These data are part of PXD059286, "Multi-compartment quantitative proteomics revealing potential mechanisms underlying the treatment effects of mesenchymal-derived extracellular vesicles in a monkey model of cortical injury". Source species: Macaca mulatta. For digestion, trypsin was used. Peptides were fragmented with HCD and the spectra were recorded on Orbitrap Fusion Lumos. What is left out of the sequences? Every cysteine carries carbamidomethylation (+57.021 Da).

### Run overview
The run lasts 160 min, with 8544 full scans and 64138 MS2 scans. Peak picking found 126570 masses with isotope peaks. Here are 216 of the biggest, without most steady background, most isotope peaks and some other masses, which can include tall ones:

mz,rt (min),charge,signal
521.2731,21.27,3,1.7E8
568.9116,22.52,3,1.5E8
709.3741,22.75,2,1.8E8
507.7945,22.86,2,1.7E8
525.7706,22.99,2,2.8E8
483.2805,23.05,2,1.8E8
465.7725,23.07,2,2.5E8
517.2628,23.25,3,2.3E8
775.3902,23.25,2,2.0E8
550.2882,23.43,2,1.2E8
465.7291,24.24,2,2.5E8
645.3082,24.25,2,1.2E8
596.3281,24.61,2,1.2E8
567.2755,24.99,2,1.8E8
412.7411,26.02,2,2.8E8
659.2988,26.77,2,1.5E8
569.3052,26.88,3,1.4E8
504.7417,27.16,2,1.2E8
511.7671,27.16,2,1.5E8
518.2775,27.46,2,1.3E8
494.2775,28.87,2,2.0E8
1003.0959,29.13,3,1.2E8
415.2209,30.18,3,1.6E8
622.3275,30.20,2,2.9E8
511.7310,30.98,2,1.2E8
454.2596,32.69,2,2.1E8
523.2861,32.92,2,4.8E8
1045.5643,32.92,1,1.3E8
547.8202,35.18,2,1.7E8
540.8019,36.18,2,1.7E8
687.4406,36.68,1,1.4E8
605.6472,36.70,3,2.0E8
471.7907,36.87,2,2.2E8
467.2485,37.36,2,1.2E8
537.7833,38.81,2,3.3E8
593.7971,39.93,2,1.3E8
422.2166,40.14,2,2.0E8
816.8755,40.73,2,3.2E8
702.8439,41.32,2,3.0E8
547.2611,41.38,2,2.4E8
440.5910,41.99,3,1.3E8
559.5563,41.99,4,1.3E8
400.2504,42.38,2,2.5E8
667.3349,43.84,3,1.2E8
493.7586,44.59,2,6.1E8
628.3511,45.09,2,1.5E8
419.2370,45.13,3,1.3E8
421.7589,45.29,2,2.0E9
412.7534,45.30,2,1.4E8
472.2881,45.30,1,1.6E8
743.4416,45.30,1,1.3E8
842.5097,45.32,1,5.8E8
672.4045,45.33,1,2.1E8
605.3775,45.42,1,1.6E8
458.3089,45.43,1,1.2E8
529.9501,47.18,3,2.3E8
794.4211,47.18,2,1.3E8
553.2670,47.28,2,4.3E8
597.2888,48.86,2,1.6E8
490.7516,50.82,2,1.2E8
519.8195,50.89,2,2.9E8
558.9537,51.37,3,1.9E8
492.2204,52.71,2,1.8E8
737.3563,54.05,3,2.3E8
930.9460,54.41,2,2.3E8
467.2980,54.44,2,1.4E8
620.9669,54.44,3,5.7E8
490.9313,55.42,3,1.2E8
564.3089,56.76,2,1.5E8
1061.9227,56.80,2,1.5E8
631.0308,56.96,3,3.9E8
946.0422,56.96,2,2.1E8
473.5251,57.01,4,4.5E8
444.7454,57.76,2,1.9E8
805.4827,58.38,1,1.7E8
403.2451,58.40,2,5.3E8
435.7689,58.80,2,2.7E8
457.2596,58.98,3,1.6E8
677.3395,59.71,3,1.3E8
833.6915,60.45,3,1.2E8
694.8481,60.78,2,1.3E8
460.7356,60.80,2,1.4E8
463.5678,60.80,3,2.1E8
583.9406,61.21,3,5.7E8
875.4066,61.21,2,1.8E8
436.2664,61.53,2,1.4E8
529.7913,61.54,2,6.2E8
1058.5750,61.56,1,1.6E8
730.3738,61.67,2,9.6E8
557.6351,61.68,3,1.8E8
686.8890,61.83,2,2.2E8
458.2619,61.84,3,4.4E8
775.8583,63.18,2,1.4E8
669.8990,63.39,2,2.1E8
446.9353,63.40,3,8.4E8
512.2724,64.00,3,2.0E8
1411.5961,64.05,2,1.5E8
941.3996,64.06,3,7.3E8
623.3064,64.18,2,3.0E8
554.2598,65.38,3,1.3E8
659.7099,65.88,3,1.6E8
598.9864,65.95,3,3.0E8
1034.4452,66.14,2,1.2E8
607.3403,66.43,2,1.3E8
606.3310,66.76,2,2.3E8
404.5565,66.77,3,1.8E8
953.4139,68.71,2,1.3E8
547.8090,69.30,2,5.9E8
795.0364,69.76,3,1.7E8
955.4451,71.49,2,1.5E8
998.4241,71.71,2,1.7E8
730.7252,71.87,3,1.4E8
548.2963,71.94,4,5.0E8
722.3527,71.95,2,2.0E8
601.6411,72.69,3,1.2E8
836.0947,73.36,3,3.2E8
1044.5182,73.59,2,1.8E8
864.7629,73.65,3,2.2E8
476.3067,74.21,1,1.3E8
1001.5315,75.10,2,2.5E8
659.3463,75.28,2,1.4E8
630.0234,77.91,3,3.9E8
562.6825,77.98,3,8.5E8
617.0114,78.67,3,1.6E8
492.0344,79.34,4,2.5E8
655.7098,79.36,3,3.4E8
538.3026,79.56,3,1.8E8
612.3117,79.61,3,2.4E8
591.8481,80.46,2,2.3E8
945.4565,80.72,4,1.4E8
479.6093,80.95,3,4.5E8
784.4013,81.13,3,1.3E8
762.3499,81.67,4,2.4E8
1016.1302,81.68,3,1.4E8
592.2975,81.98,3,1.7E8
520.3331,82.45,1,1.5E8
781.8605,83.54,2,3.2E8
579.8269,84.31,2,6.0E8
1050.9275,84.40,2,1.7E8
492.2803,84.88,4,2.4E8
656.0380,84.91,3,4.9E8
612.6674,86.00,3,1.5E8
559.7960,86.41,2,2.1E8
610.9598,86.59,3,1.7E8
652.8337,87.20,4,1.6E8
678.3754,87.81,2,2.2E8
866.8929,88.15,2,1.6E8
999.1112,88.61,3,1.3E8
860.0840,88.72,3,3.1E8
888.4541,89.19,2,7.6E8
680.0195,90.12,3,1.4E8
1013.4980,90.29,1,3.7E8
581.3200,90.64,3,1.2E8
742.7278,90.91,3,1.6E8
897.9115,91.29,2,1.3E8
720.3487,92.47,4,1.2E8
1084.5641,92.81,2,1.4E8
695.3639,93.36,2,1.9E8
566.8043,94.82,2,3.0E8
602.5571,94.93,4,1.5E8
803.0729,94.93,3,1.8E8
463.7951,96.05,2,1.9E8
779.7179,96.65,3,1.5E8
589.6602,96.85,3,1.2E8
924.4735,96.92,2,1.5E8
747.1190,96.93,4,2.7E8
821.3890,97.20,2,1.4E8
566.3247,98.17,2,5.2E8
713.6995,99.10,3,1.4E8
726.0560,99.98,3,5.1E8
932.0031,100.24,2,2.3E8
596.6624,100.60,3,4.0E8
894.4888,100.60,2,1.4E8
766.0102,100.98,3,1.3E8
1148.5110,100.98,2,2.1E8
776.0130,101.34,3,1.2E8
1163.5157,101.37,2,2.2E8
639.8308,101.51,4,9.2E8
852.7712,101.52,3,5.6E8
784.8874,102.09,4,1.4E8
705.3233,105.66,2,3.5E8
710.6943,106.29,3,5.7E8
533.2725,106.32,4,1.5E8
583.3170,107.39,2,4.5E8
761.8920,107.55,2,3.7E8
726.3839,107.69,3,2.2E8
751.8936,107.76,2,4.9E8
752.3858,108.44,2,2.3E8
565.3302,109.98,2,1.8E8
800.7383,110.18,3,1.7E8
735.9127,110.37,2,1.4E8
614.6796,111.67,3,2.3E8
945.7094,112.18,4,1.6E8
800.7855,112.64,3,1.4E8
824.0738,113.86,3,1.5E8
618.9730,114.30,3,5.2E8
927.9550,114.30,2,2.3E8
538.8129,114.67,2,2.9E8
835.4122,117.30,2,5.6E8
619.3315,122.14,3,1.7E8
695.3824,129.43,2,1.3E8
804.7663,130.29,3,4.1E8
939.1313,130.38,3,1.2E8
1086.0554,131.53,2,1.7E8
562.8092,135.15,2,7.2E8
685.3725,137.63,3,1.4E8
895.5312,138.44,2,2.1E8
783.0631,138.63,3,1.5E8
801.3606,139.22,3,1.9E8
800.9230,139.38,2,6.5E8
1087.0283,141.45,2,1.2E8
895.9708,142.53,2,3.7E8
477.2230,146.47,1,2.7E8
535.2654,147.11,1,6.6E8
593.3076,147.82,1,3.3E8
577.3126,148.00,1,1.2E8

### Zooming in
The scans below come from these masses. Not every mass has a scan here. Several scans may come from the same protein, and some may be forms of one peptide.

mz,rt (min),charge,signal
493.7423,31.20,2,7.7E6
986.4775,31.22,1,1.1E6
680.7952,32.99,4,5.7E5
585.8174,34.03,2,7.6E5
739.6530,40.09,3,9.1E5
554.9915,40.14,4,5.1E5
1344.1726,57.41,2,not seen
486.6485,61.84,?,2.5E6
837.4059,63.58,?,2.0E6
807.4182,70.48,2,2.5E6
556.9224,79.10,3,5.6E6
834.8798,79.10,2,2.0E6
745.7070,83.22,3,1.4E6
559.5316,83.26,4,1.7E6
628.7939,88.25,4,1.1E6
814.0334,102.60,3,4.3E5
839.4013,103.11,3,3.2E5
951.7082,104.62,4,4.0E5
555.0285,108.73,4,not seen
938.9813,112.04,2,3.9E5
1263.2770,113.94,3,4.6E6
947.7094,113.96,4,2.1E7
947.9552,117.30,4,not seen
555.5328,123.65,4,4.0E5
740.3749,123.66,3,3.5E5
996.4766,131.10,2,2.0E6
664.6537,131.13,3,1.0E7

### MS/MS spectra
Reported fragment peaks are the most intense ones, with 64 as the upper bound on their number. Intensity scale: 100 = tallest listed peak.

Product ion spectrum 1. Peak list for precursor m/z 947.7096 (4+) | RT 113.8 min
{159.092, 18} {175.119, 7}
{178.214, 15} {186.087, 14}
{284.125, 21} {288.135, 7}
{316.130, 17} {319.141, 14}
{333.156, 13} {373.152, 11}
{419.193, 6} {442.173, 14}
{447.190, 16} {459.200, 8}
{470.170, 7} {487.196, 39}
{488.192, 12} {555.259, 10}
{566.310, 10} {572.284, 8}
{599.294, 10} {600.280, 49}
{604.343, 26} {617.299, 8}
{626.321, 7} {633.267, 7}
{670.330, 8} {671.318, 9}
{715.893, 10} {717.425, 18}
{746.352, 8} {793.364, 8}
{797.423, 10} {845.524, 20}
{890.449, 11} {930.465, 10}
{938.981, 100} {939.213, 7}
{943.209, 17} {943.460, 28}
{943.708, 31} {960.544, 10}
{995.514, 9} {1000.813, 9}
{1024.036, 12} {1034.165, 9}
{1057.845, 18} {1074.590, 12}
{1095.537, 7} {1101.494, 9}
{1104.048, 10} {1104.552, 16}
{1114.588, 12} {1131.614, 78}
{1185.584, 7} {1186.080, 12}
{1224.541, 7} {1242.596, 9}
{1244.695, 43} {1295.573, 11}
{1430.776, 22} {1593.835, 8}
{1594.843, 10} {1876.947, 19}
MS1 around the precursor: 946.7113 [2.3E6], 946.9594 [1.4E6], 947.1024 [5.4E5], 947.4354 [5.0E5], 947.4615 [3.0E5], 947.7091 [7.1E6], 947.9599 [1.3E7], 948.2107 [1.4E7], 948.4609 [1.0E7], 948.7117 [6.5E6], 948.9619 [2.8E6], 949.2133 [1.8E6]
Likeliest peptide: QGFGNIATNTDGKNYCGLPGEYWLGNDKISQLTR
Reliability: 99%
Runners-up: none
Source protein: Fibrinogen beta chain (FGB, F6UZ87)
Identified fragments: 159.092 (imm. W), 175.119 (y1), 186.087 (b2), 284.125 (int PGE), 316.130 (b3-NH3), 319.141 (int FGN), 333.156 (b3), 373.152 (b4-NH3), 447.190 (int PGEY), 487.196 (b5-NH3), 566.310 (y10 2+), 599.294 (b6-H2O), 600.280 (b6-NH3), 604.343 (y5), 617.299 (b6), 626.321 (y16 3+), 633.267 (int PGEYW), 670.330 (b7-H2O), 671.318 (b7-NH3), 715.893 (y12 2+), 717.425 (y6), 746.352 (int PGEYWL), 797.423 (y13 2+), 845.524 (y7), 890.449 (y15 2+), 930.465 (y16-NH3 2+), 938.981 (y16 2+), 943.209 (p-H2O 4+), 943.460 (p-NH3 4+), 943.708 (p-NH3 4+ iso1), 960.544 (y8), 995.514 (y17 2+), 1024.036 (y18 2+), 1034.165 (y27 3+), 1057.845 (y28 3+), 1074.590 (y9), 1095.537 (y29 3+), 1101.494 (b11-H2O), 1104.048 (y19 2+), 1104.552 (y19 2+ iso1), 1114.588 (y10-NH3), 1131.614 (y10), 1185.584 (y20 2+), 1186.080 (y20 2+ iso1), 1242.596 (y21 2+), 1244.695 (y11), 1430.776 (y12), 1593.835 (y13), 1594.843 (y13 iso1), 1876.947 (y16)

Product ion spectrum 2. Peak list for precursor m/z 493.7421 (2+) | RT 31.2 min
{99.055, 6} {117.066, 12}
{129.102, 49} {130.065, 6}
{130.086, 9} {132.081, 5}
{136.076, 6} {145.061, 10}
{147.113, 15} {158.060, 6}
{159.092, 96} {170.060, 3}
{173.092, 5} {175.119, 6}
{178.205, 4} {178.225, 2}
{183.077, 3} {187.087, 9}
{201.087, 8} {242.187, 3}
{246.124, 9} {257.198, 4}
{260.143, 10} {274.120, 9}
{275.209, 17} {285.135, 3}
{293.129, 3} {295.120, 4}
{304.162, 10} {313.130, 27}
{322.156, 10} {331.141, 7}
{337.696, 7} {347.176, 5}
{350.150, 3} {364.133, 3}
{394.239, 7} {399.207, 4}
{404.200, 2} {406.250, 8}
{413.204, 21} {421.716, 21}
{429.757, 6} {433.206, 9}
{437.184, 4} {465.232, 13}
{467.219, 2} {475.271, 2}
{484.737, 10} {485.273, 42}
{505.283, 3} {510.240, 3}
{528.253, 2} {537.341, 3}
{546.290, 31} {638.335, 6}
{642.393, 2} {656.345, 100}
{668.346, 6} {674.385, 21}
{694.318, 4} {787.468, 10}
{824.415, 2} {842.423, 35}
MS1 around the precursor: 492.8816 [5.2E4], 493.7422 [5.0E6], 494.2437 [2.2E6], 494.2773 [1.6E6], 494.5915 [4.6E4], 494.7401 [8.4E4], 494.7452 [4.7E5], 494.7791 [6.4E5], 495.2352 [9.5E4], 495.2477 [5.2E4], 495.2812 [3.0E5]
Likeliest peptide: GSWYSMKK
Reliability: 90%
Runners-up: none
Source protein: Fibrinogen beta chain (FGB, F6UZ87)
Identified fragments: 117.066 (a2), 129.102 (y1-H2O), 130.086 (y1-NH3), 136.076 (imm. Y), 145.061 (b2), 147.113 (y1), 159.092 (imm. W), 246.124 (int SW-CO), 257.198 (y2-H2O), 260.143 (int MK), 274.120 (int SW), 275.209 (y2), 313.130 (b3-H2O), 322.156 (int WY-CO), 331.141 (b3), 347.176 (int SMK), 350.150 (int WY), 406.250 (y3), 413.204 (y6-NH3 2+), 421.716 (y6 2+), 437.184 (int SWY), 465.232 (y7 2+), 475.271 (y4-H2O), 484.737 (p-H2O 2+), 510.240 (int YSMK), 638.335 (y5-H2O), 656.345 (y5), 824.415 (y6-H2O), 842.423 (y6)
Looks chimeric with: EALKLEER (2+, m/z 494.28): 175.119 (y1), 201.087 (b2), 304.162 (y2), 433.206 (y3), 546.290 (y4), 674.385 (y5), 787.468 (y6)

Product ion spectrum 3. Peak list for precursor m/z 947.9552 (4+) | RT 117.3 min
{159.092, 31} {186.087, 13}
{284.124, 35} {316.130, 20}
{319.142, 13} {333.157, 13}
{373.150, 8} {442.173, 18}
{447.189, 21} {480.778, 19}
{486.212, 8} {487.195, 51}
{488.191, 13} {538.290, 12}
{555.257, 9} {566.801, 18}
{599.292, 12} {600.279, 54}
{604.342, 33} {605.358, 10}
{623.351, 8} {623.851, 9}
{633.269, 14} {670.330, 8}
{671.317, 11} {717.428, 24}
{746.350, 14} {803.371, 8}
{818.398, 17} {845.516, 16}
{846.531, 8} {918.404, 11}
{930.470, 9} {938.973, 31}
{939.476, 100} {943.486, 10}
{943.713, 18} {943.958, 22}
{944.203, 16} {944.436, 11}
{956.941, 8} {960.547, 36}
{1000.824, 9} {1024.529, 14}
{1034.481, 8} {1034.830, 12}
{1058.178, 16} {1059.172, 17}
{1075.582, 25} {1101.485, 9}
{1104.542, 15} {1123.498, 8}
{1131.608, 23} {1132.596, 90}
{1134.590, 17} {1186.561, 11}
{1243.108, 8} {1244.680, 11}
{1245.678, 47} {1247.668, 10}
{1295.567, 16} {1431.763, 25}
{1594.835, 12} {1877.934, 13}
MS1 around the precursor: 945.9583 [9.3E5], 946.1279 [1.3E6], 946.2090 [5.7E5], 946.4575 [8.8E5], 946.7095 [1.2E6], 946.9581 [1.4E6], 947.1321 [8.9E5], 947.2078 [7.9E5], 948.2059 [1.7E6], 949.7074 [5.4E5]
Relative to scan 1, this peptide measures about 0.98 Da heavier. Shared peaks include scan 1's b2, b3, y5, y6, y7 and y8. Moved by the same mass, divided by the ion's charge: that scan's y9 to 1075.582, y10 to 1132.596, y10 2+ to 566.801, y11 to 1245.678, y12 to 1431.763.
Likeliest peptide: QGFGNIATNTDGKNYCGLPGEYWLGN(+0.98)DKISQLTR
Reliability: 99%
Runners-up: none
Source protein: Fibrinogen beta chain (FGB, F6UZ87)
Identified fragments: 159.092 (imm. W), 186.087 (b2), 284.124 (int PGE), 316.130 (b3-NH3), 319.142 (int FGN), 333.157 (b3), 373.150 (b4-NH3), 447.189 (int PGEY), 480.778 (y8 2+), 486.212 (b5-H2O), 487.195 (b5-NH3), 538.290 (y9 2+), 566.801 (y10 2+), 599.292 (b6-H2O), 600.279 (b6-NH3), 604.342 (y5), 623.351 (y11 2+), 623.851 (y11 2+ iso1), 633.269 (int PGEYW), 670.330 (b7-H2O), 671.317 (b7-NH3), 717.428 (y6), 746.350 (int PGEYWL), 845.516 (y7), 930.470 (y16-H2O 2+), 939.476 (y16 2+), 943.713 (p-NH3 4+), 943.958 (p-NH3 4+ iso1), 944.203 (p-NH3 4+ iso2), 960.547 (y8), 1000.824 (y26 3+), 1024.529 (y18 2+), 1034.481 (y27 3+), 1058.178 (y28 3+), 1075.582 (y9), 1101.485 (b11-H2O), 1104.542 (y19 2+), 1132.596 (y10), 1243.108 (y21 2+), 1245.678 (y11), 1431.763 (y12), 1594.835 (y13), 1877.934 (y16)

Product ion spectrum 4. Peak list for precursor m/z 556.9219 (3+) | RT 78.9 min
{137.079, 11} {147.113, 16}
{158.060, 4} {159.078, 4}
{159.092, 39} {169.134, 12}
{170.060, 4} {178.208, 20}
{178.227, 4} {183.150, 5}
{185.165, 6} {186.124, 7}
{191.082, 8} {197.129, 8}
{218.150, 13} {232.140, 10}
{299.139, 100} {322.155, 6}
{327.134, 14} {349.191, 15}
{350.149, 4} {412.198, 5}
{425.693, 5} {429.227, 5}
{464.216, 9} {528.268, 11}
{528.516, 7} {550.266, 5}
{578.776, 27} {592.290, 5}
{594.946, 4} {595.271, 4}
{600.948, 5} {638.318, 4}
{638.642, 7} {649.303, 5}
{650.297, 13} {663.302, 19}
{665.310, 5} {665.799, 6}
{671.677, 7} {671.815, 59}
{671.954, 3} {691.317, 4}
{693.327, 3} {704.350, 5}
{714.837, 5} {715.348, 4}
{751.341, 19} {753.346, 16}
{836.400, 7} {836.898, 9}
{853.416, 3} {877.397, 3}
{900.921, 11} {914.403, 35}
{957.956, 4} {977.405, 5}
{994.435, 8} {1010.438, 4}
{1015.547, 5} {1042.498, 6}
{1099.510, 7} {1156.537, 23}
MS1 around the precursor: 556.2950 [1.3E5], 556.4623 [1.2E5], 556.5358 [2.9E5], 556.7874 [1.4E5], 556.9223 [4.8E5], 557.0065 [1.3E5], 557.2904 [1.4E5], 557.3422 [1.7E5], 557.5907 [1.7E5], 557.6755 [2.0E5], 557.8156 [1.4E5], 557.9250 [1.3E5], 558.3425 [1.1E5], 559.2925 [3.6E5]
Likeliest peptide: YYWGGKYTWDMAK
Reliability: 99%
Runners-up: none
Source protein: Fibrinogen beta chain (FGB, F6UZ87)
Identified fragments: 147.113 (y1), 159.092 (imm. W), 186.124 (int GK), 218.150 (y2), 299.139 (a2), 322.155 (int YW-CO), 327.134 (b2), 349.191 (y3), 350.149 (int YW), 429.227 (int WGGK), 464.216 (y4), 550.266 (y9 2+), 578.776 (y10 2+), 650.297 (y5), 663.302 (y11-NH3 2+), 671.815 (y11 2+), 751.341 (y6), 753.346 (y12 2+), 914.403 (y7), 1042.498 (y8), 1099.510 (y9), 1156.537 (y10)

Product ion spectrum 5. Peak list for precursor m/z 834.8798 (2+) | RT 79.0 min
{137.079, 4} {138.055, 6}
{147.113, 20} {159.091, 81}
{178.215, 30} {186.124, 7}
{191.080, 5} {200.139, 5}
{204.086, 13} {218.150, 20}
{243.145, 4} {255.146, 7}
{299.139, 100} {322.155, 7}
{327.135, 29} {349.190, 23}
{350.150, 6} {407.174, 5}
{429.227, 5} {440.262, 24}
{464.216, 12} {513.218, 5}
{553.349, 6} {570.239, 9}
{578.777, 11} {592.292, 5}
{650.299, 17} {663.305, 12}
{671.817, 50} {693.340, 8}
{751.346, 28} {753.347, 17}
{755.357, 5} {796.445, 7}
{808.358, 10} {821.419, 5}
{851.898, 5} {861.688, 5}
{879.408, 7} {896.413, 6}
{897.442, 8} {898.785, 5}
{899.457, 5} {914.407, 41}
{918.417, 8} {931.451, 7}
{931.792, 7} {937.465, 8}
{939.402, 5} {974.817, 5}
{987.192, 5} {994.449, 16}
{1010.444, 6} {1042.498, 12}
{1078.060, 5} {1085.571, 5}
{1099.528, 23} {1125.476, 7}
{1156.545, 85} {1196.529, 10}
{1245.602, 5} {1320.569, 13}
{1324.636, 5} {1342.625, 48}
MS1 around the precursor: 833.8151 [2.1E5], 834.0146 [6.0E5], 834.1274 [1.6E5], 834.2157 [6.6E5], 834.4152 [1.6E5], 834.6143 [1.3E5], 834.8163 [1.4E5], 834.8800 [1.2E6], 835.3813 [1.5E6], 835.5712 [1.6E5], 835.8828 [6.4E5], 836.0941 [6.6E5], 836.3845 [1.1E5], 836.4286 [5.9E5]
Same neutral mass as scan 4, at another charge and at about the same time. Shared peaks include scan 4's y6, y7, y8, y9, y10, y10 2+, y11 2+ and y12 2+.
Likeliest peptide: YYWGGKYTWDMAK
Reliability: 99%
Runners-up: none
Source protein: Fibrinogen beta chain (FGB, F6UZ87)
Identified fragments: 147.113 (y1), 159.091 (imm. W), 186.124 (int GK), 200.139 (y2-H2O), 218.150 (y2), 243.145 (int GGK), 299.139 (a2), 322.155 (int YW-CO), 327.135 (b2), 349.190 (y3), 350.150 (int YW), 407.174 (int YWG), 429.227 (int WGGK), 464.216 (y4), 513.218 (b3), 570.239 (b4), 578.777 (y10 2+), 650.299 (y5), 663.305 (y11-NH3 2+), 671.817 (y11 2+), 751.346 (y6), 753.347 (y12 2+), 755.357 (b6), 914.407 (y7), 918.417 (b7), 1042.498 (y8), 1099.528 (y9), 1156.545 (y10), 1320.569 (b10), 1342.625 (y11)

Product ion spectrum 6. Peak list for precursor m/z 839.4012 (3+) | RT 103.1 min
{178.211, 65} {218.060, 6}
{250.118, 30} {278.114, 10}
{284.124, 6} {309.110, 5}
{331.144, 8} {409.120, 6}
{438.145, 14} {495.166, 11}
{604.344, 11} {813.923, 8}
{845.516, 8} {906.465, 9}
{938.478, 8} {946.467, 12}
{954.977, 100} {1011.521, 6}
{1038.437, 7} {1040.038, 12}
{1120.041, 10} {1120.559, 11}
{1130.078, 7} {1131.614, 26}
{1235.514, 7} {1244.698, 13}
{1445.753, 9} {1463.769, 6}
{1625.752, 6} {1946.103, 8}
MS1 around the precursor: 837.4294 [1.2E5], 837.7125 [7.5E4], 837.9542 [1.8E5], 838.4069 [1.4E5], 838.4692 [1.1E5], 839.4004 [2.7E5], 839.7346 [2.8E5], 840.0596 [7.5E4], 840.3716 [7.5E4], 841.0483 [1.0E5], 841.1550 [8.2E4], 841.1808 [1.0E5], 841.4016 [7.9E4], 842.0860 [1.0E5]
Likeliest peptide: NYCGLPGEYW(+31.99)LGNDKISQLTR
Reliability: 35%
Runners-up: none
Source protein: Fibrinogen beta chain (FGB, F6UZ87), if the peptide is right
Identified fragments: 218.060 (int CG), 250.118 (a2), 278.114 (b2), 284.124 (int PGE), 331.144 (int CGL), 438.145 (b3), 495.166 (b4), 604.344 (y5), 845.516 (y7), 946.467 (y16-NH3 2+), 954.977 (y16 2+), 1011.521 (y17 2+), 1040.038 (y18 2+), 1120.041 (y19 2+), 1131.614 (y10), 1244.698 (y11), 1445.753 (y12-NH3)

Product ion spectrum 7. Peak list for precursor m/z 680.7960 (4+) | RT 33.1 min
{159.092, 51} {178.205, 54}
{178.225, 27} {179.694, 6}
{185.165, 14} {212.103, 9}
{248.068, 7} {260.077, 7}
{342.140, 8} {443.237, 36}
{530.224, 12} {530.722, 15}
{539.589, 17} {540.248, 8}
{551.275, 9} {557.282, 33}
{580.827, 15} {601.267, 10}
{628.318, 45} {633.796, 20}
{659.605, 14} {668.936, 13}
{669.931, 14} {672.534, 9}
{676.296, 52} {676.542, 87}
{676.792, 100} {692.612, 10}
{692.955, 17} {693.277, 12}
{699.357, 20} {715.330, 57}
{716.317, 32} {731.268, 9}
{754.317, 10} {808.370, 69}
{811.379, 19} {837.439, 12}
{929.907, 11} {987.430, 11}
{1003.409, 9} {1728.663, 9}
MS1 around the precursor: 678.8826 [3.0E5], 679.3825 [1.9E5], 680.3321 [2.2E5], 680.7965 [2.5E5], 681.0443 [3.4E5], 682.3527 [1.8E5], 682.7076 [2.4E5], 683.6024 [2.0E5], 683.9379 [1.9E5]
Likeliest peptide: QCSKEDGGGWWYNRCHAANPNGR
Reliability: 90%
Runners-up: none
Source protein: Fibrinogen beta chain (FGB, F6UZ87)
Identified fragments: 159.092 (imm. W), 212.103 (int NP), 443.237 (y4), 540.248 (y5-NH3), 557.282 (y5), 601.267 (y14 3+), 628.318 (y6), 633.796 (y11 2+), 676.296 (p-H2O 4+), 676.542 (p-NH3 4+), 676.792 (p-NH3 4+ iso1), 699.357 (y7), 715.330 (y12 2+), 731.268 (b6-NH3), 808.370 (y13 2+), 929.907 (y15 2+)

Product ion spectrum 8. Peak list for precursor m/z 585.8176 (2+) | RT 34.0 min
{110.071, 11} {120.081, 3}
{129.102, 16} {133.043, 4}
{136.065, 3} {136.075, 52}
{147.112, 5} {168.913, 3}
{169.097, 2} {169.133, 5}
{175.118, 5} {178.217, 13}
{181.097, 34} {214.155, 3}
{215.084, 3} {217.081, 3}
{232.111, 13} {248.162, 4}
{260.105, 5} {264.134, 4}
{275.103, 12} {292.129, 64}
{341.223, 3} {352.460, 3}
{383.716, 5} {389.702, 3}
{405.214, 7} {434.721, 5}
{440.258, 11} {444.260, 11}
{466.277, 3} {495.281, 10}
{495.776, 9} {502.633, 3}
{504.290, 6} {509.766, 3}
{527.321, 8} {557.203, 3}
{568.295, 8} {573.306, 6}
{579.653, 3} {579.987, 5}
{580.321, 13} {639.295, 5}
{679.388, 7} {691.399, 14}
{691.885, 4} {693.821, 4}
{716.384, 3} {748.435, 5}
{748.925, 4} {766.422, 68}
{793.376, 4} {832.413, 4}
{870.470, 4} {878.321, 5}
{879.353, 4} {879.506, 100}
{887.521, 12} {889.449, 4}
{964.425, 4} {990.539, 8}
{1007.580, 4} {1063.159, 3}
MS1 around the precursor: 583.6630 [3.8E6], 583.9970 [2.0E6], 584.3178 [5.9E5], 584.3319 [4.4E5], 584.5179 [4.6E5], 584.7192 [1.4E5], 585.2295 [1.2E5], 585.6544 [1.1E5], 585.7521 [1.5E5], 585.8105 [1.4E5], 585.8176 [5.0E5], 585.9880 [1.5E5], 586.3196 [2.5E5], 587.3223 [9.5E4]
Likeliest peptide: YQISVNKYR
Reliability: 99%
Runners-up: none
Source protein: Fibrinogen beta chain (FGB, F6UZ87)
Identified fragments: 136.075 (imm. Y), 175.118 (y1), 264.134 (a2), 275.103 (b2-NH3), 292.129 (b2), 383.716 (y6 2+), 405.214 (b3), 440.258 (y7 2+), 466.277 (y3), 495.281 (y8-H2O 2+), 495.776 (y8-NH3 2+), 504.290 (y8 2+), 573.306 (b5-H2O), 580.321 (y4), 679.388 (y5), 766.422 (y6), 879.506 (y7), 990.539 (y8-NH3)

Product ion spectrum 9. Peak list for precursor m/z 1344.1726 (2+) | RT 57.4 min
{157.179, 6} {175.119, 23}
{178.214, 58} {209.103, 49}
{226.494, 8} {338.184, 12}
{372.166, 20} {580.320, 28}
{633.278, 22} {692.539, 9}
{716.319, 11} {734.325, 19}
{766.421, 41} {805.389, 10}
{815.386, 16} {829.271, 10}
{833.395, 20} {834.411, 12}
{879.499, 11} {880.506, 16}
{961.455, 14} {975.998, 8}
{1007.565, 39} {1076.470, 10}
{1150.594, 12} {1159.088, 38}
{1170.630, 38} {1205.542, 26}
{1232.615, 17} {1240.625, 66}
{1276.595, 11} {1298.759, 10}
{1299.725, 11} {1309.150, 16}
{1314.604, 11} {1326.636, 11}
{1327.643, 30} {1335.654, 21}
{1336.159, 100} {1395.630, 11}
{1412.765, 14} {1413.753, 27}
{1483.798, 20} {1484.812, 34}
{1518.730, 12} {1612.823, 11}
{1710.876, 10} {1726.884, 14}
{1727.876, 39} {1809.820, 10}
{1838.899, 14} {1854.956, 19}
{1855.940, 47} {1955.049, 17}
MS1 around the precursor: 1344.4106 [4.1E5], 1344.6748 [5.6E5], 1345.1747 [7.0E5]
Against scan 8, this peptide measures about 1516.71 Da heavier. Shared peaks include scan 8's y1, y4, y6 and y7.
Likeliest peptide: AHYGGFTVQNEANKYQISVNKYR
Reliability: 99%
Runners-up: none
Source protein: Fibrinogen beta chain (FGB, F6UZ87)
Identified fragments: 175.119 (y1), 209.103 (b2), 338.184 (y2), 372.166 (b3), 580.320 (y4), 633.278 (b6), 716.319 (b7-H2O), 734.325 (b7), 766.421 (y6), 815.386 (b8-H2O), 833.395 (b8), 879.499 (y7), 961.455 (b9), 1007.565 (y8), 1170.630 (y9), 1335.654 (p-NH3 2+), 1412.765 (y11), 1483.798 (y12), 1484.812 (y12 iso1), 1726.884 (y14), 1854.956 (y15)

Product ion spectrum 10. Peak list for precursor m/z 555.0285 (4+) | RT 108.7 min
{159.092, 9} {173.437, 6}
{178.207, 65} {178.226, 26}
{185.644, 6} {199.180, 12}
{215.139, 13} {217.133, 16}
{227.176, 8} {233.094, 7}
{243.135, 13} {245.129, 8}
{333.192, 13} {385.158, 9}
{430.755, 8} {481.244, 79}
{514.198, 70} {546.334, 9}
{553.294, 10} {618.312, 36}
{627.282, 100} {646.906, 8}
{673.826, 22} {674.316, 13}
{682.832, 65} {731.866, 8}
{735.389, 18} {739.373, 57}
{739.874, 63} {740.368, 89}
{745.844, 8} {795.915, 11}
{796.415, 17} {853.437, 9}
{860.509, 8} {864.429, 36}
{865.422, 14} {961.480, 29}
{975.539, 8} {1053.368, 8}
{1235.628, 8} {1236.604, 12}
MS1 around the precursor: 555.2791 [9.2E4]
Likeliest peptide: M(+15.99)GPT(-18.01)ELLIEMEDWKGDKVK
Reliability: 60%
Runners-up: M(+15.99)GPTE(-18.01)LLIEMEDWKGDKVK (20%)
Source protein: Fibrinogen beta chain (FGB, F6UZ87)
Identified fragments, assuming the first: 159.092 (imm. W), 199.180 (int LL-CO), 215.139 (int EL-CO), 227.176 (int LL), 243.135 (int EL), 385.158 (b4), 430.755 (y7 2+), 514.198 (b5), 546.334 (y5), 618.312 (y10 2+), 627.282 (b6), 673.826 (y11-H2O 2+), 674.316 (y11-NH3 2+), 682.832 (y11 2+), 739.373 (y12 2+), 739.874 (y12 2+ iso1), 740.368 (b7), 795.915 (y13 2+), 796.415 (y13 2+ iso1), 853.437 (b8), 860.509 (y7), 975.539 (y8), 1235.628 (y10)

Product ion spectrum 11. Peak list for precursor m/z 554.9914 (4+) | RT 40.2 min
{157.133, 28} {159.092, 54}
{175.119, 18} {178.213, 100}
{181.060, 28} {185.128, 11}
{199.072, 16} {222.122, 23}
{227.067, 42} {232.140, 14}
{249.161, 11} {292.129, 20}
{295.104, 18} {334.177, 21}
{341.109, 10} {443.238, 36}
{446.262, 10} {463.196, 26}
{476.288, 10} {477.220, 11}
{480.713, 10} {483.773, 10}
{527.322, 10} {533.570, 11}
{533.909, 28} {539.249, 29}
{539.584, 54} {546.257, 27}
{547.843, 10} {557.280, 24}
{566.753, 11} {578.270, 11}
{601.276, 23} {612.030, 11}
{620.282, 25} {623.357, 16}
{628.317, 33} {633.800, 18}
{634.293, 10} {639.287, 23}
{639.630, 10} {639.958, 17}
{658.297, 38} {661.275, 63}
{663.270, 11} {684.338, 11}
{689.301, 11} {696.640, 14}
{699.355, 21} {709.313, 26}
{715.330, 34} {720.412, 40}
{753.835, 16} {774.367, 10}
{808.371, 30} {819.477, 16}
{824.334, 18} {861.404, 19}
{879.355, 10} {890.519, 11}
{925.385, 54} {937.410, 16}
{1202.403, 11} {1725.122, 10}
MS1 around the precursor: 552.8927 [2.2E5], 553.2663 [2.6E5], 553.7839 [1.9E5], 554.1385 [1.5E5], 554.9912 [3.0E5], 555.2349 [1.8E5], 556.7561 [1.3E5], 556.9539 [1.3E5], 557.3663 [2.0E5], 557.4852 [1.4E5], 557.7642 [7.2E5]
Against scan 7, this peptide measures about 503.22 Da lighter. Recurring here: that scan's y4, y5, y6, y7, y11 2+, y12 2+, y13 2+ and y14 3+.
Likeliest peptide: EDGGGWWYNRCHAANPNGR
Reliability: 99%
Runners-up: none
Source protein: Fibrinogen beta chain (FGB, F6UZ87)
Identified fragments: 159.092 (imm. W), 175.119 (y1), 222.122 (y4 2+), 227.067 (b2-H2O), 232.140 (y2), 341.109 (b4-H2O), 443.238 (y4), 477.220 (y12 3+), 539.249 (y13 3+), 539.584 (y13 3+ iso1), 557.280 (y5), 601.276 (y14 3+), 620.282 (y15 3+), 628.317 (y6), 633.800 (y11 2+), 639.287 (y16 3+), 658.297 (y17 3+), 696.640 (y18 3+), 699.355 (y7), 715.330 (y12 2+), 808.371 (y13 2+), 879.355 (b15-NH3 2+)

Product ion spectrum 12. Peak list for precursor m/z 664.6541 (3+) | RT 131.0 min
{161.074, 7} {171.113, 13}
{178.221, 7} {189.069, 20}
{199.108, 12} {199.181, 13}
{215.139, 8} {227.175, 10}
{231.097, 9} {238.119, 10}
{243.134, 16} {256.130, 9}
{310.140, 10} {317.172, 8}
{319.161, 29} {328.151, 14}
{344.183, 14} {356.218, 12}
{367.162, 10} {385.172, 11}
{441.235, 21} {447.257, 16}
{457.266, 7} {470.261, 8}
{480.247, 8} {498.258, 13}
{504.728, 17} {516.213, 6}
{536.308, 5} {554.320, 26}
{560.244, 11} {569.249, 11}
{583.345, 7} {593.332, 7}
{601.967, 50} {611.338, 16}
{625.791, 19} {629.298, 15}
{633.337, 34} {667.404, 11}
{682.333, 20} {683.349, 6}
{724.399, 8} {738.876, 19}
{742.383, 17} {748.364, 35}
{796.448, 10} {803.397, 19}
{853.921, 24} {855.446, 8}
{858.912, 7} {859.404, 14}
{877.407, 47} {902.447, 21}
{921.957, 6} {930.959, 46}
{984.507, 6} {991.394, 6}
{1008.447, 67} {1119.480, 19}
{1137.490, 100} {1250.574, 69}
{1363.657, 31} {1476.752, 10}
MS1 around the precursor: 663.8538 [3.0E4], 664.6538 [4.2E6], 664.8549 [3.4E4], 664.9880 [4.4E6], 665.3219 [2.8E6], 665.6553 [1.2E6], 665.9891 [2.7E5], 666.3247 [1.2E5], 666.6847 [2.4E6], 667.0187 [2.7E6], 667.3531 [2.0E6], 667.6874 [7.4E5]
Likeliest peptide: MGPTELLIEMEDWKGDK
Reliability: 99%
Runners-up: none
Source protein: Fibrinogen beta chain (FGB, F6UZ87)
Identified fragments: 161.074 (a2), 171.113 (int PT-CO), 189.069 (b2), 199.108 (int PT), 199.181 (int LL-CO), 215.139 (int EL-CO), 227.175 (int LL), 231.097 (int TE), 238.119 (int GPT-H2O), 243.134 (int EL), 256.130 (int GPT), 310.140 (int PTE-H2O), 317.172 (y5 2+), 319.161 (y3), 328.151 (int PTE), 344.183 (int TEL), 356.218 (int ELL), 385.172 (int GPTE), 441.235 (int PTEL), 447.257 (y4), 457.266 (int TELL), 504.728 (y8 2+), 516.213 (b5), 554.320 (int PTELL), 560.244 (y9-H2O 2+), 569.249 (y9 2+), 601.967 (y15 3+), 625.791 (y10 2+), 629.298 (b6), 633.337 (y5), 667.404 (int PTELLI), 682.333 (y11 2+), 738.876 (y12 2+), 742.383 (b7), 748.364 (y6), 803.397 (y13 2+), 853.921 (y14 2+), 859.404 (y7-H2O), 877.407 (y7), 902.447 (y15 2+), 921.957 (y16-H2O 2+), 930.959 (y16 2+), 984.507 (b9), 1008.447 (y8), 1119.480 (y9-H2O), 1137.490 (y9), 1250.574 (y10), 1363.657 (y11), 1476.752 (y12)

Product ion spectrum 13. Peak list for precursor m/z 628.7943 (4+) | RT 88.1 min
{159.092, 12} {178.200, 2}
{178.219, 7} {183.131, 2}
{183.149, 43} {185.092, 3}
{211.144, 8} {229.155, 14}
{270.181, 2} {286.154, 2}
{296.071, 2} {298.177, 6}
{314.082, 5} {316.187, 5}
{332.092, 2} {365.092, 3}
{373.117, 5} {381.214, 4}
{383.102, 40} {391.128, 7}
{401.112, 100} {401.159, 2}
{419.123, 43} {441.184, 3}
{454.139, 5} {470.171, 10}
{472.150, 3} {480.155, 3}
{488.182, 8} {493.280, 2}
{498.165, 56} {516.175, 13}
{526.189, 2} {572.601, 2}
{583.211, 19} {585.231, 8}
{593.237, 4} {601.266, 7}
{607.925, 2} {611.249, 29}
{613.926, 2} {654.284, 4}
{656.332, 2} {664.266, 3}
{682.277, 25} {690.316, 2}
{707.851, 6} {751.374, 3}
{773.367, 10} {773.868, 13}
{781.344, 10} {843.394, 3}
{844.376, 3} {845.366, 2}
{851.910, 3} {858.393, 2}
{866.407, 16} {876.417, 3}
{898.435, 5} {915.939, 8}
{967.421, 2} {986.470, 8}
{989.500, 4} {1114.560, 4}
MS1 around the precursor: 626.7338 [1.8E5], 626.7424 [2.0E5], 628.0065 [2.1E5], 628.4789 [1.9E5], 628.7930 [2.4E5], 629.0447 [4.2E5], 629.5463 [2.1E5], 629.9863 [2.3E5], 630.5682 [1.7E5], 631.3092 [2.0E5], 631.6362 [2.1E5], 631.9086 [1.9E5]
Likeliest peptide: HGTDDGVVWMNWKGSWYSMKK
Reliability: 99%
Runners-up: none
Source protein: Fibrinogen beta chain (FGB, F6UZ87)
Identified fragments: 159.092 (imm. W), 493.280 (y4), 526.189 (b5), 583.211 (b6), 654.284 (a7), 656.332 (y5), 664.266 (b7-H2O), 682.277 (b7), 707.851 (y11 2+), 773.367 (y12 2+), 773.868 (y12 2+ iso1), 781.344 (b8), 866.407 (y13 2+), 915.939 (y14 2+), 967.421 (b9), 986.470 (y8), 1114.560 (y9)

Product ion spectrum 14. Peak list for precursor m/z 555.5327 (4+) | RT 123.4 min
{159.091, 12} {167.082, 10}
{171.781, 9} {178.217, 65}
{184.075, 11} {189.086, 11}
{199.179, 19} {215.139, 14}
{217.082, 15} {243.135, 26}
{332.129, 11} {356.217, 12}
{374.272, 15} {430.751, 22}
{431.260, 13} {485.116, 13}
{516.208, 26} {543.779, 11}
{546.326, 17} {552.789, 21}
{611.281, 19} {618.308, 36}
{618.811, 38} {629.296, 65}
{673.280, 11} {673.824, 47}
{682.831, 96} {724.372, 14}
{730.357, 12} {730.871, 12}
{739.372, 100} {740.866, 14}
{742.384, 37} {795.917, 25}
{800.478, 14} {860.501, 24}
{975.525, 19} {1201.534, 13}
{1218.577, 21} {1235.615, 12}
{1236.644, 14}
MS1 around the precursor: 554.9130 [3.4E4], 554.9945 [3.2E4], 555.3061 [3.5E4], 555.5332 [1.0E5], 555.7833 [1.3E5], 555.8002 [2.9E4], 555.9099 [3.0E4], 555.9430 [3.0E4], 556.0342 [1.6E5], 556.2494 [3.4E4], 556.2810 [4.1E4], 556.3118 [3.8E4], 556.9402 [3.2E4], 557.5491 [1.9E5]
Compared with scan 12, this peptide measures about 227.16 Da heavier. The peaks in common include that scan's b5, b6 and b7. Moved by the same mass, divided by the ion's charge: scan 12's y3 to 546.326 (y5 here), y5 to 860.501 (y7 here), y5 2+ to 430.751 (y7 2+ here), y6 to 975.525 (y8 here), y8 to 1235.615 (y10 here).
Likeliest peptide: MGPTELLIEMEDWKGDKVK
Reliability: 99%
Runners-up: none
Source protein: Fibrinogen beta chain (FGB, F6UZ87)
Identified fragments: 159.091 (imm. W), 215.139 (int EL-CO), 243.135 (int EL), 356.217 (int ELL), 374.272 (y3), 430.751 (y7 2+), 516.208 (b5), 543.779 (y9-H2O 2+), 546.326 (y5), 552.789 (y9 2+), 611.281 (b6-H2O), 618.308 (y10 2+), 618.811 (y10 2+ iso1), 629.296 (b6), 673.824 (y11-H2O 2+), 682.831 (y11 2+), 724.372 (b7-H2O), 730.357 (y12-H2O 2+), 739.372 (y12 2+), 742.384 (b7), 795.917 (y13 2+), 860.501 (y7), 975.525 (y8), 1218.577 (y10-NH3), 1235.615 (y10)

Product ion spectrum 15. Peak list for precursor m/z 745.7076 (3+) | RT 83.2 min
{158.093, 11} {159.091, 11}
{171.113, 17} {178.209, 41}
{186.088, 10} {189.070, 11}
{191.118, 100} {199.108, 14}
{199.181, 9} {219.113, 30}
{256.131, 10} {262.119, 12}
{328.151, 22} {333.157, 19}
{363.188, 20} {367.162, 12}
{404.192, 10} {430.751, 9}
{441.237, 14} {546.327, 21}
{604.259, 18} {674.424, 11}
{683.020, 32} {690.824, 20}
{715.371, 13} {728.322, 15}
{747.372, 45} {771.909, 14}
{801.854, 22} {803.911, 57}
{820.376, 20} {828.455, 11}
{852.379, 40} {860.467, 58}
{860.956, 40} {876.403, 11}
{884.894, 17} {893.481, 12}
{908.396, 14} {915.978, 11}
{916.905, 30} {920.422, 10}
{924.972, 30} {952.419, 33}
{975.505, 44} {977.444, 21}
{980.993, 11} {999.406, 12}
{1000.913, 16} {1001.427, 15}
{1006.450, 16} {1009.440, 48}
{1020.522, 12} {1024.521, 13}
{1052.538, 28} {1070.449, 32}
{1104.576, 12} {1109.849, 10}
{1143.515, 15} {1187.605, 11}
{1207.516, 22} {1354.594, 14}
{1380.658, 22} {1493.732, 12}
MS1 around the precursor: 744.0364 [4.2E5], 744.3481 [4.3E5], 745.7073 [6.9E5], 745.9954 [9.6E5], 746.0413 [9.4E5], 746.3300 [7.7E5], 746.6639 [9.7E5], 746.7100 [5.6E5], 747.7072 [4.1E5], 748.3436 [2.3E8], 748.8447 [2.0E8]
Against scan 14, this peptide measures about 16.00 Da heavier. Shared peaks include scan 14's y5 and y7 2+. Moved by the same mass, divided by the ion's charge: scan 14's y11 2+ to 690.824, y12 2+ to 747.372, y13 2+ to 803.911.
Likeliest peptide: MGPTELLIEM(+15.99)EDWKGDKVK
Reliability: 99%
Runners-up: none
Source protein: Fibrinogen beta chain (FGB, F6UZ87)
Identified fragments: 159.091 (imm. W), 189.070 (b2), 256.131 (int GPT), 328.151 (int PTE), 430.751 (y7 2+), 441.237 (int PTEL), 546.327 (y5), 674.424 (y6), 683.020 (y17 3+), 690.824 (y11 2+), 715.371 (y12-CH4SO 2+), 747.372 (y12 2+), 771.909 (y13-CH4SO 2+), 803.911 (y13 2+), 828.455 (y14-CH4SO 2+), 860.467 (y14 2+), 915.978 (y15-H2O 2+), 924.972 (y15 2+), 975.505 (y16 2+), 1052.538 (y18 2+), 1104.576 (y9), 1187.605 (y10-CH4SO), 1380.658 (y11), 1493.732 (y12)
Looks chimeric with: AFNAETFTFHADM(+15.99)CTLSEK (3+, m/z 746.00): 219.113 (b2), 333.157 (b3), 363.188 (y3), 404.192 (b4), 1070.449 (y9), 1207.516 (y10)

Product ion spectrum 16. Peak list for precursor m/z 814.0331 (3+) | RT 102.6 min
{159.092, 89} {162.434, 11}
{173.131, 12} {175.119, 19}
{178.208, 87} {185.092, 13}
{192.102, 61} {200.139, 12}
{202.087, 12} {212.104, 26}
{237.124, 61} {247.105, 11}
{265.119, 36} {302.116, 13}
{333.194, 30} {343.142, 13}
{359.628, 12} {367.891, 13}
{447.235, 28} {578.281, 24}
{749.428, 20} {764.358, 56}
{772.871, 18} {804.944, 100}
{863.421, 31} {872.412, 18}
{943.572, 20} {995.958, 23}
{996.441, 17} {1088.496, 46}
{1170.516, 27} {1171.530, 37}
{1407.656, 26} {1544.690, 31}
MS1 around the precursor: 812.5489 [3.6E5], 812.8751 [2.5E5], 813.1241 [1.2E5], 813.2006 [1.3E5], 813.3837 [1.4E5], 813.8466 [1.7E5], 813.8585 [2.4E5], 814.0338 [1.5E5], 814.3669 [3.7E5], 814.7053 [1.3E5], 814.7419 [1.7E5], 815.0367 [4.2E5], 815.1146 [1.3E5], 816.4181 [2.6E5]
Likeliest peptide: YTWDMAKHGTDDGVVWMNWK
Reliability: 90%
Runners-up: none
Source protein: Fibrinogen beta chain (FGB, F6UZ87)
Identified fragments: 159.092 (imm. W), 200.139 (int AK), 237.124 (a2), 247.105 (b2-H2O), 265.119 (b2), 302.116 (int WD), 333.194 (y2), 447.235 (y3), 578.281 (y4), 764.358 (y5), 863.421 (y6), 872.412 (y15 2+), 1088.496 (y18 2+), 1407.656 (y12), 1544.690 (y13)

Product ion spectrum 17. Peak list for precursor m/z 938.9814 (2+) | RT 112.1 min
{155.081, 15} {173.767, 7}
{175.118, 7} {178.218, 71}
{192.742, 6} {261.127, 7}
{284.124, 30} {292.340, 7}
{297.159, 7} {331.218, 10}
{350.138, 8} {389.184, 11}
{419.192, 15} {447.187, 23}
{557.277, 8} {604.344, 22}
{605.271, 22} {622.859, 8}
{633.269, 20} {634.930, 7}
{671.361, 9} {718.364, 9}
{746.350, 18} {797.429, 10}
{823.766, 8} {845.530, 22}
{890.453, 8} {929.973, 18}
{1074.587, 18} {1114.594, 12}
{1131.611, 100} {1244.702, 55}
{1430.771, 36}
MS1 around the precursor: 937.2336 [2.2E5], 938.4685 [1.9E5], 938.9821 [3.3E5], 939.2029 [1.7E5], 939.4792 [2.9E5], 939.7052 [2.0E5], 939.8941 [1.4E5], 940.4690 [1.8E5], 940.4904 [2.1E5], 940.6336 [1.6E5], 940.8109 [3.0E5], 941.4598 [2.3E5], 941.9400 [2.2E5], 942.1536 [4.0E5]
Compared with scan 1, this peptide measures about 1910.86 Da lighter. Recurring here: scan 1's y5, y7, y9, y10, y11, y12, y13 2+ and y15 2+.
Likeliest peptide: PGEYWLGNDKISQLTR
Reliability: 99%
Runners-up: none
Source protein: Fibrinogen beta chain (FGB, F6UZ87)
Identified fragments: 155.081 (b2), 175.118 (y1), 284.124 (b3), 419.192 (a4), 447.187 (b4), 604.344 (y5), 605.271 (a5), 622.859 (y11 2+), 633.269 (b5), 746.350 (b6), 797.429 (y13 2+), 845.530 (y7), 890.453 (y15 2+), 929.973 (p-H2O 2+), 1074.587 (y9), 1114.594 (y10-NH3), 1131.611 (y10), 1244.702 (y11), 1430.771 (y12)

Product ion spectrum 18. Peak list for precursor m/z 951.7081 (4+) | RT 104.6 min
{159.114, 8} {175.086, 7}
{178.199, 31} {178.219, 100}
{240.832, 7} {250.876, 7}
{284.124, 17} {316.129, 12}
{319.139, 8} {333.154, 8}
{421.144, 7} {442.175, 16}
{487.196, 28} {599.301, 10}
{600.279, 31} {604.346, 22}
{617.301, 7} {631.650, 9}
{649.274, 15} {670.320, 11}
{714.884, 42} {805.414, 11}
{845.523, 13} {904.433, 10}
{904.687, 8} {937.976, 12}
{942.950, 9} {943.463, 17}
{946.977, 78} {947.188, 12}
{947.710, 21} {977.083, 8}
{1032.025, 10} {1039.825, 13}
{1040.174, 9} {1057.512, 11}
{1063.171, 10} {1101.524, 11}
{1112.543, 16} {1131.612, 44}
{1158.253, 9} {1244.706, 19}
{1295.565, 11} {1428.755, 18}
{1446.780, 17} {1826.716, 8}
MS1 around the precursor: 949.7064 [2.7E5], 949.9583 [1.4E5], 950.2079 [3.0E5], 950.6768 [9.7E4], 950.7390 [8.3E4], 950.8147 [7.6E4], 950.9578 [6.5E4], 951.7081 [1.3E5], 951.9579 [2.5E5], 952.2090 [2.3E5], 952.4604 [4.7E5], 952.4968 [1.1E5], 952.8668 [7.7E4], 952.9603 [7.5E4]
Likeliest peptide: QGFGNIATNTDGKNYCGLPGEYW(+15.99)LGNDKISQLTR
Reliability: 35%
Runners-up: none
Source protein: Fibrinogen beta chain (FGB, F6UZ87), if the peptide is right
Identified fragments: 284.124 (int PGE), 316.129 (b3-NH3), 319.139 (int FGN), 333.154 (b3), 487.196 (b5-NH3), 599.301 (y15 3+), 600.279 (b6-NH3), 604.346 (y5), 617.301 (b6), 631.650 (y16 3+), 670.320 (b7-H2O), 714.884 (y12-H2O 2+), 805.414 (y13 2+), 845.523 (y7), 937.976 (y16-H2O 2+), 946.977 (y16 2+), 947.188 (p-H2O 4+), 1032.025 (y18 2+), 1063.171 (y28 3+), 1131.612 (y10), 1244.706 (y11), 1428.755 (y12-H2O), 1446.780 (y12)

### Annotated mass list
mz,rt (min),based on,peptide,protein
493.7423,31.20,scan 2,GSWYSMKK,FGB
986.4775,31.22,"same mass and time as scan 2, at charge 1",GSWYSMKK,FGB
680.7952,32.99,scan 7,QCSKEDGGGWWYNRCHAANPNGR,FGB
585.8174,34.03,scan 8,YQISVNKYR,FGB
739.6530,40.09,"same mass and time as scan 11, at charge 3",EDGGGWWYNRCHAANPNGR,FGB
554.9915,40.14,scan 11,EDGGGWWYNRCHAANPNGR,FGB
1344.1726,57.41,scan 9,AHYGGFTVQNEANKYQISVNKYR,FGB
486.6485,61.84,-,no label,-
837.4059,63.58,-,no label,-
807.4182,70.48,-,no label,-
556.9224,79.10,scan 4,YYWGGKYTWDMAK,FGB
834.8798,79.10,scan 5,YYWGGKYTWDMAK,FGB
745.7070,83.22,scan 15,MGPTELLIEM(+15.99)EDWKGDKVK,FGB
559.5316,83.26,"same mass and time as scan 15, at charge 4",MGPTELLIEM(+15.99)EDWKGDKVK,FGB
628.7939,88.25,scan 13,HGTDDGVVWMNWKGSWYSMKK,FGB
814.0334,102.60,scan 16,YTWDMAKHGTDDGVVWMNWK,FGB
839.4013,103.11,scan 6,NYCGLPGEYW(+31.99)LGNDKISQLTR (only a guess),"FGB, if the peptide is right"
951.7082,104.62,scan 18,QGFGNIATNTDGKNYCGLPGEYW(+15.99)LGNDKISQLTR (only a guess),"FGB, if the peptide is right"
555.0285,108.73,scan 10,M(+15.99)GPT(-18.01)ELLIEMEDWKGDKVK (site uncertain),FGB
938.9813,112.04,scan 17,PGEYWLGNDKISQLTR,FGB
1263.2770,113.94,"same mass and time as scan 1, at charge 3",QGFGNIATNTDGKNYCGLPGEYWLGNDKISQLTR,FGB
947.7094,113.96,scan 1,QGFGNIATNTDGKNYCGLPGEYWLGNDKISQLTR,FGB
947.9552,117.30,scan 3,QGFGNIATNTDGKNYCGLPGEYWLGN(+0.98)DKISQLTR,FGB
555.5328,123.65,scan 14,MGPTELLIEMEDWKGDKVK,FGB
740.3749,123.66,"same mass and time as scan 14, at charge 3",MGPTELLIEMEDWKGDKVK,FGB
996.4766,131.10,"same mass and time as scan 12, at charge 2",MGPTELLIEMEDWKGDK,FGB
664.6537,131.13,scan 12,MGPTELLIEMEDWKGDK,FGB

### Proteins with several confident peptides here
- Scans 1, 2, 3, 4, 5, 7, 8, 9, 10, 11, 12, 13, 14, 15, 16 and 17: 12 peptides of Fibrinogen beta chain (FGB, F6UZ87). These scans cover residues 301-376 and 423-479 of its 491 residues. Scans 6 and 18 may belong here too.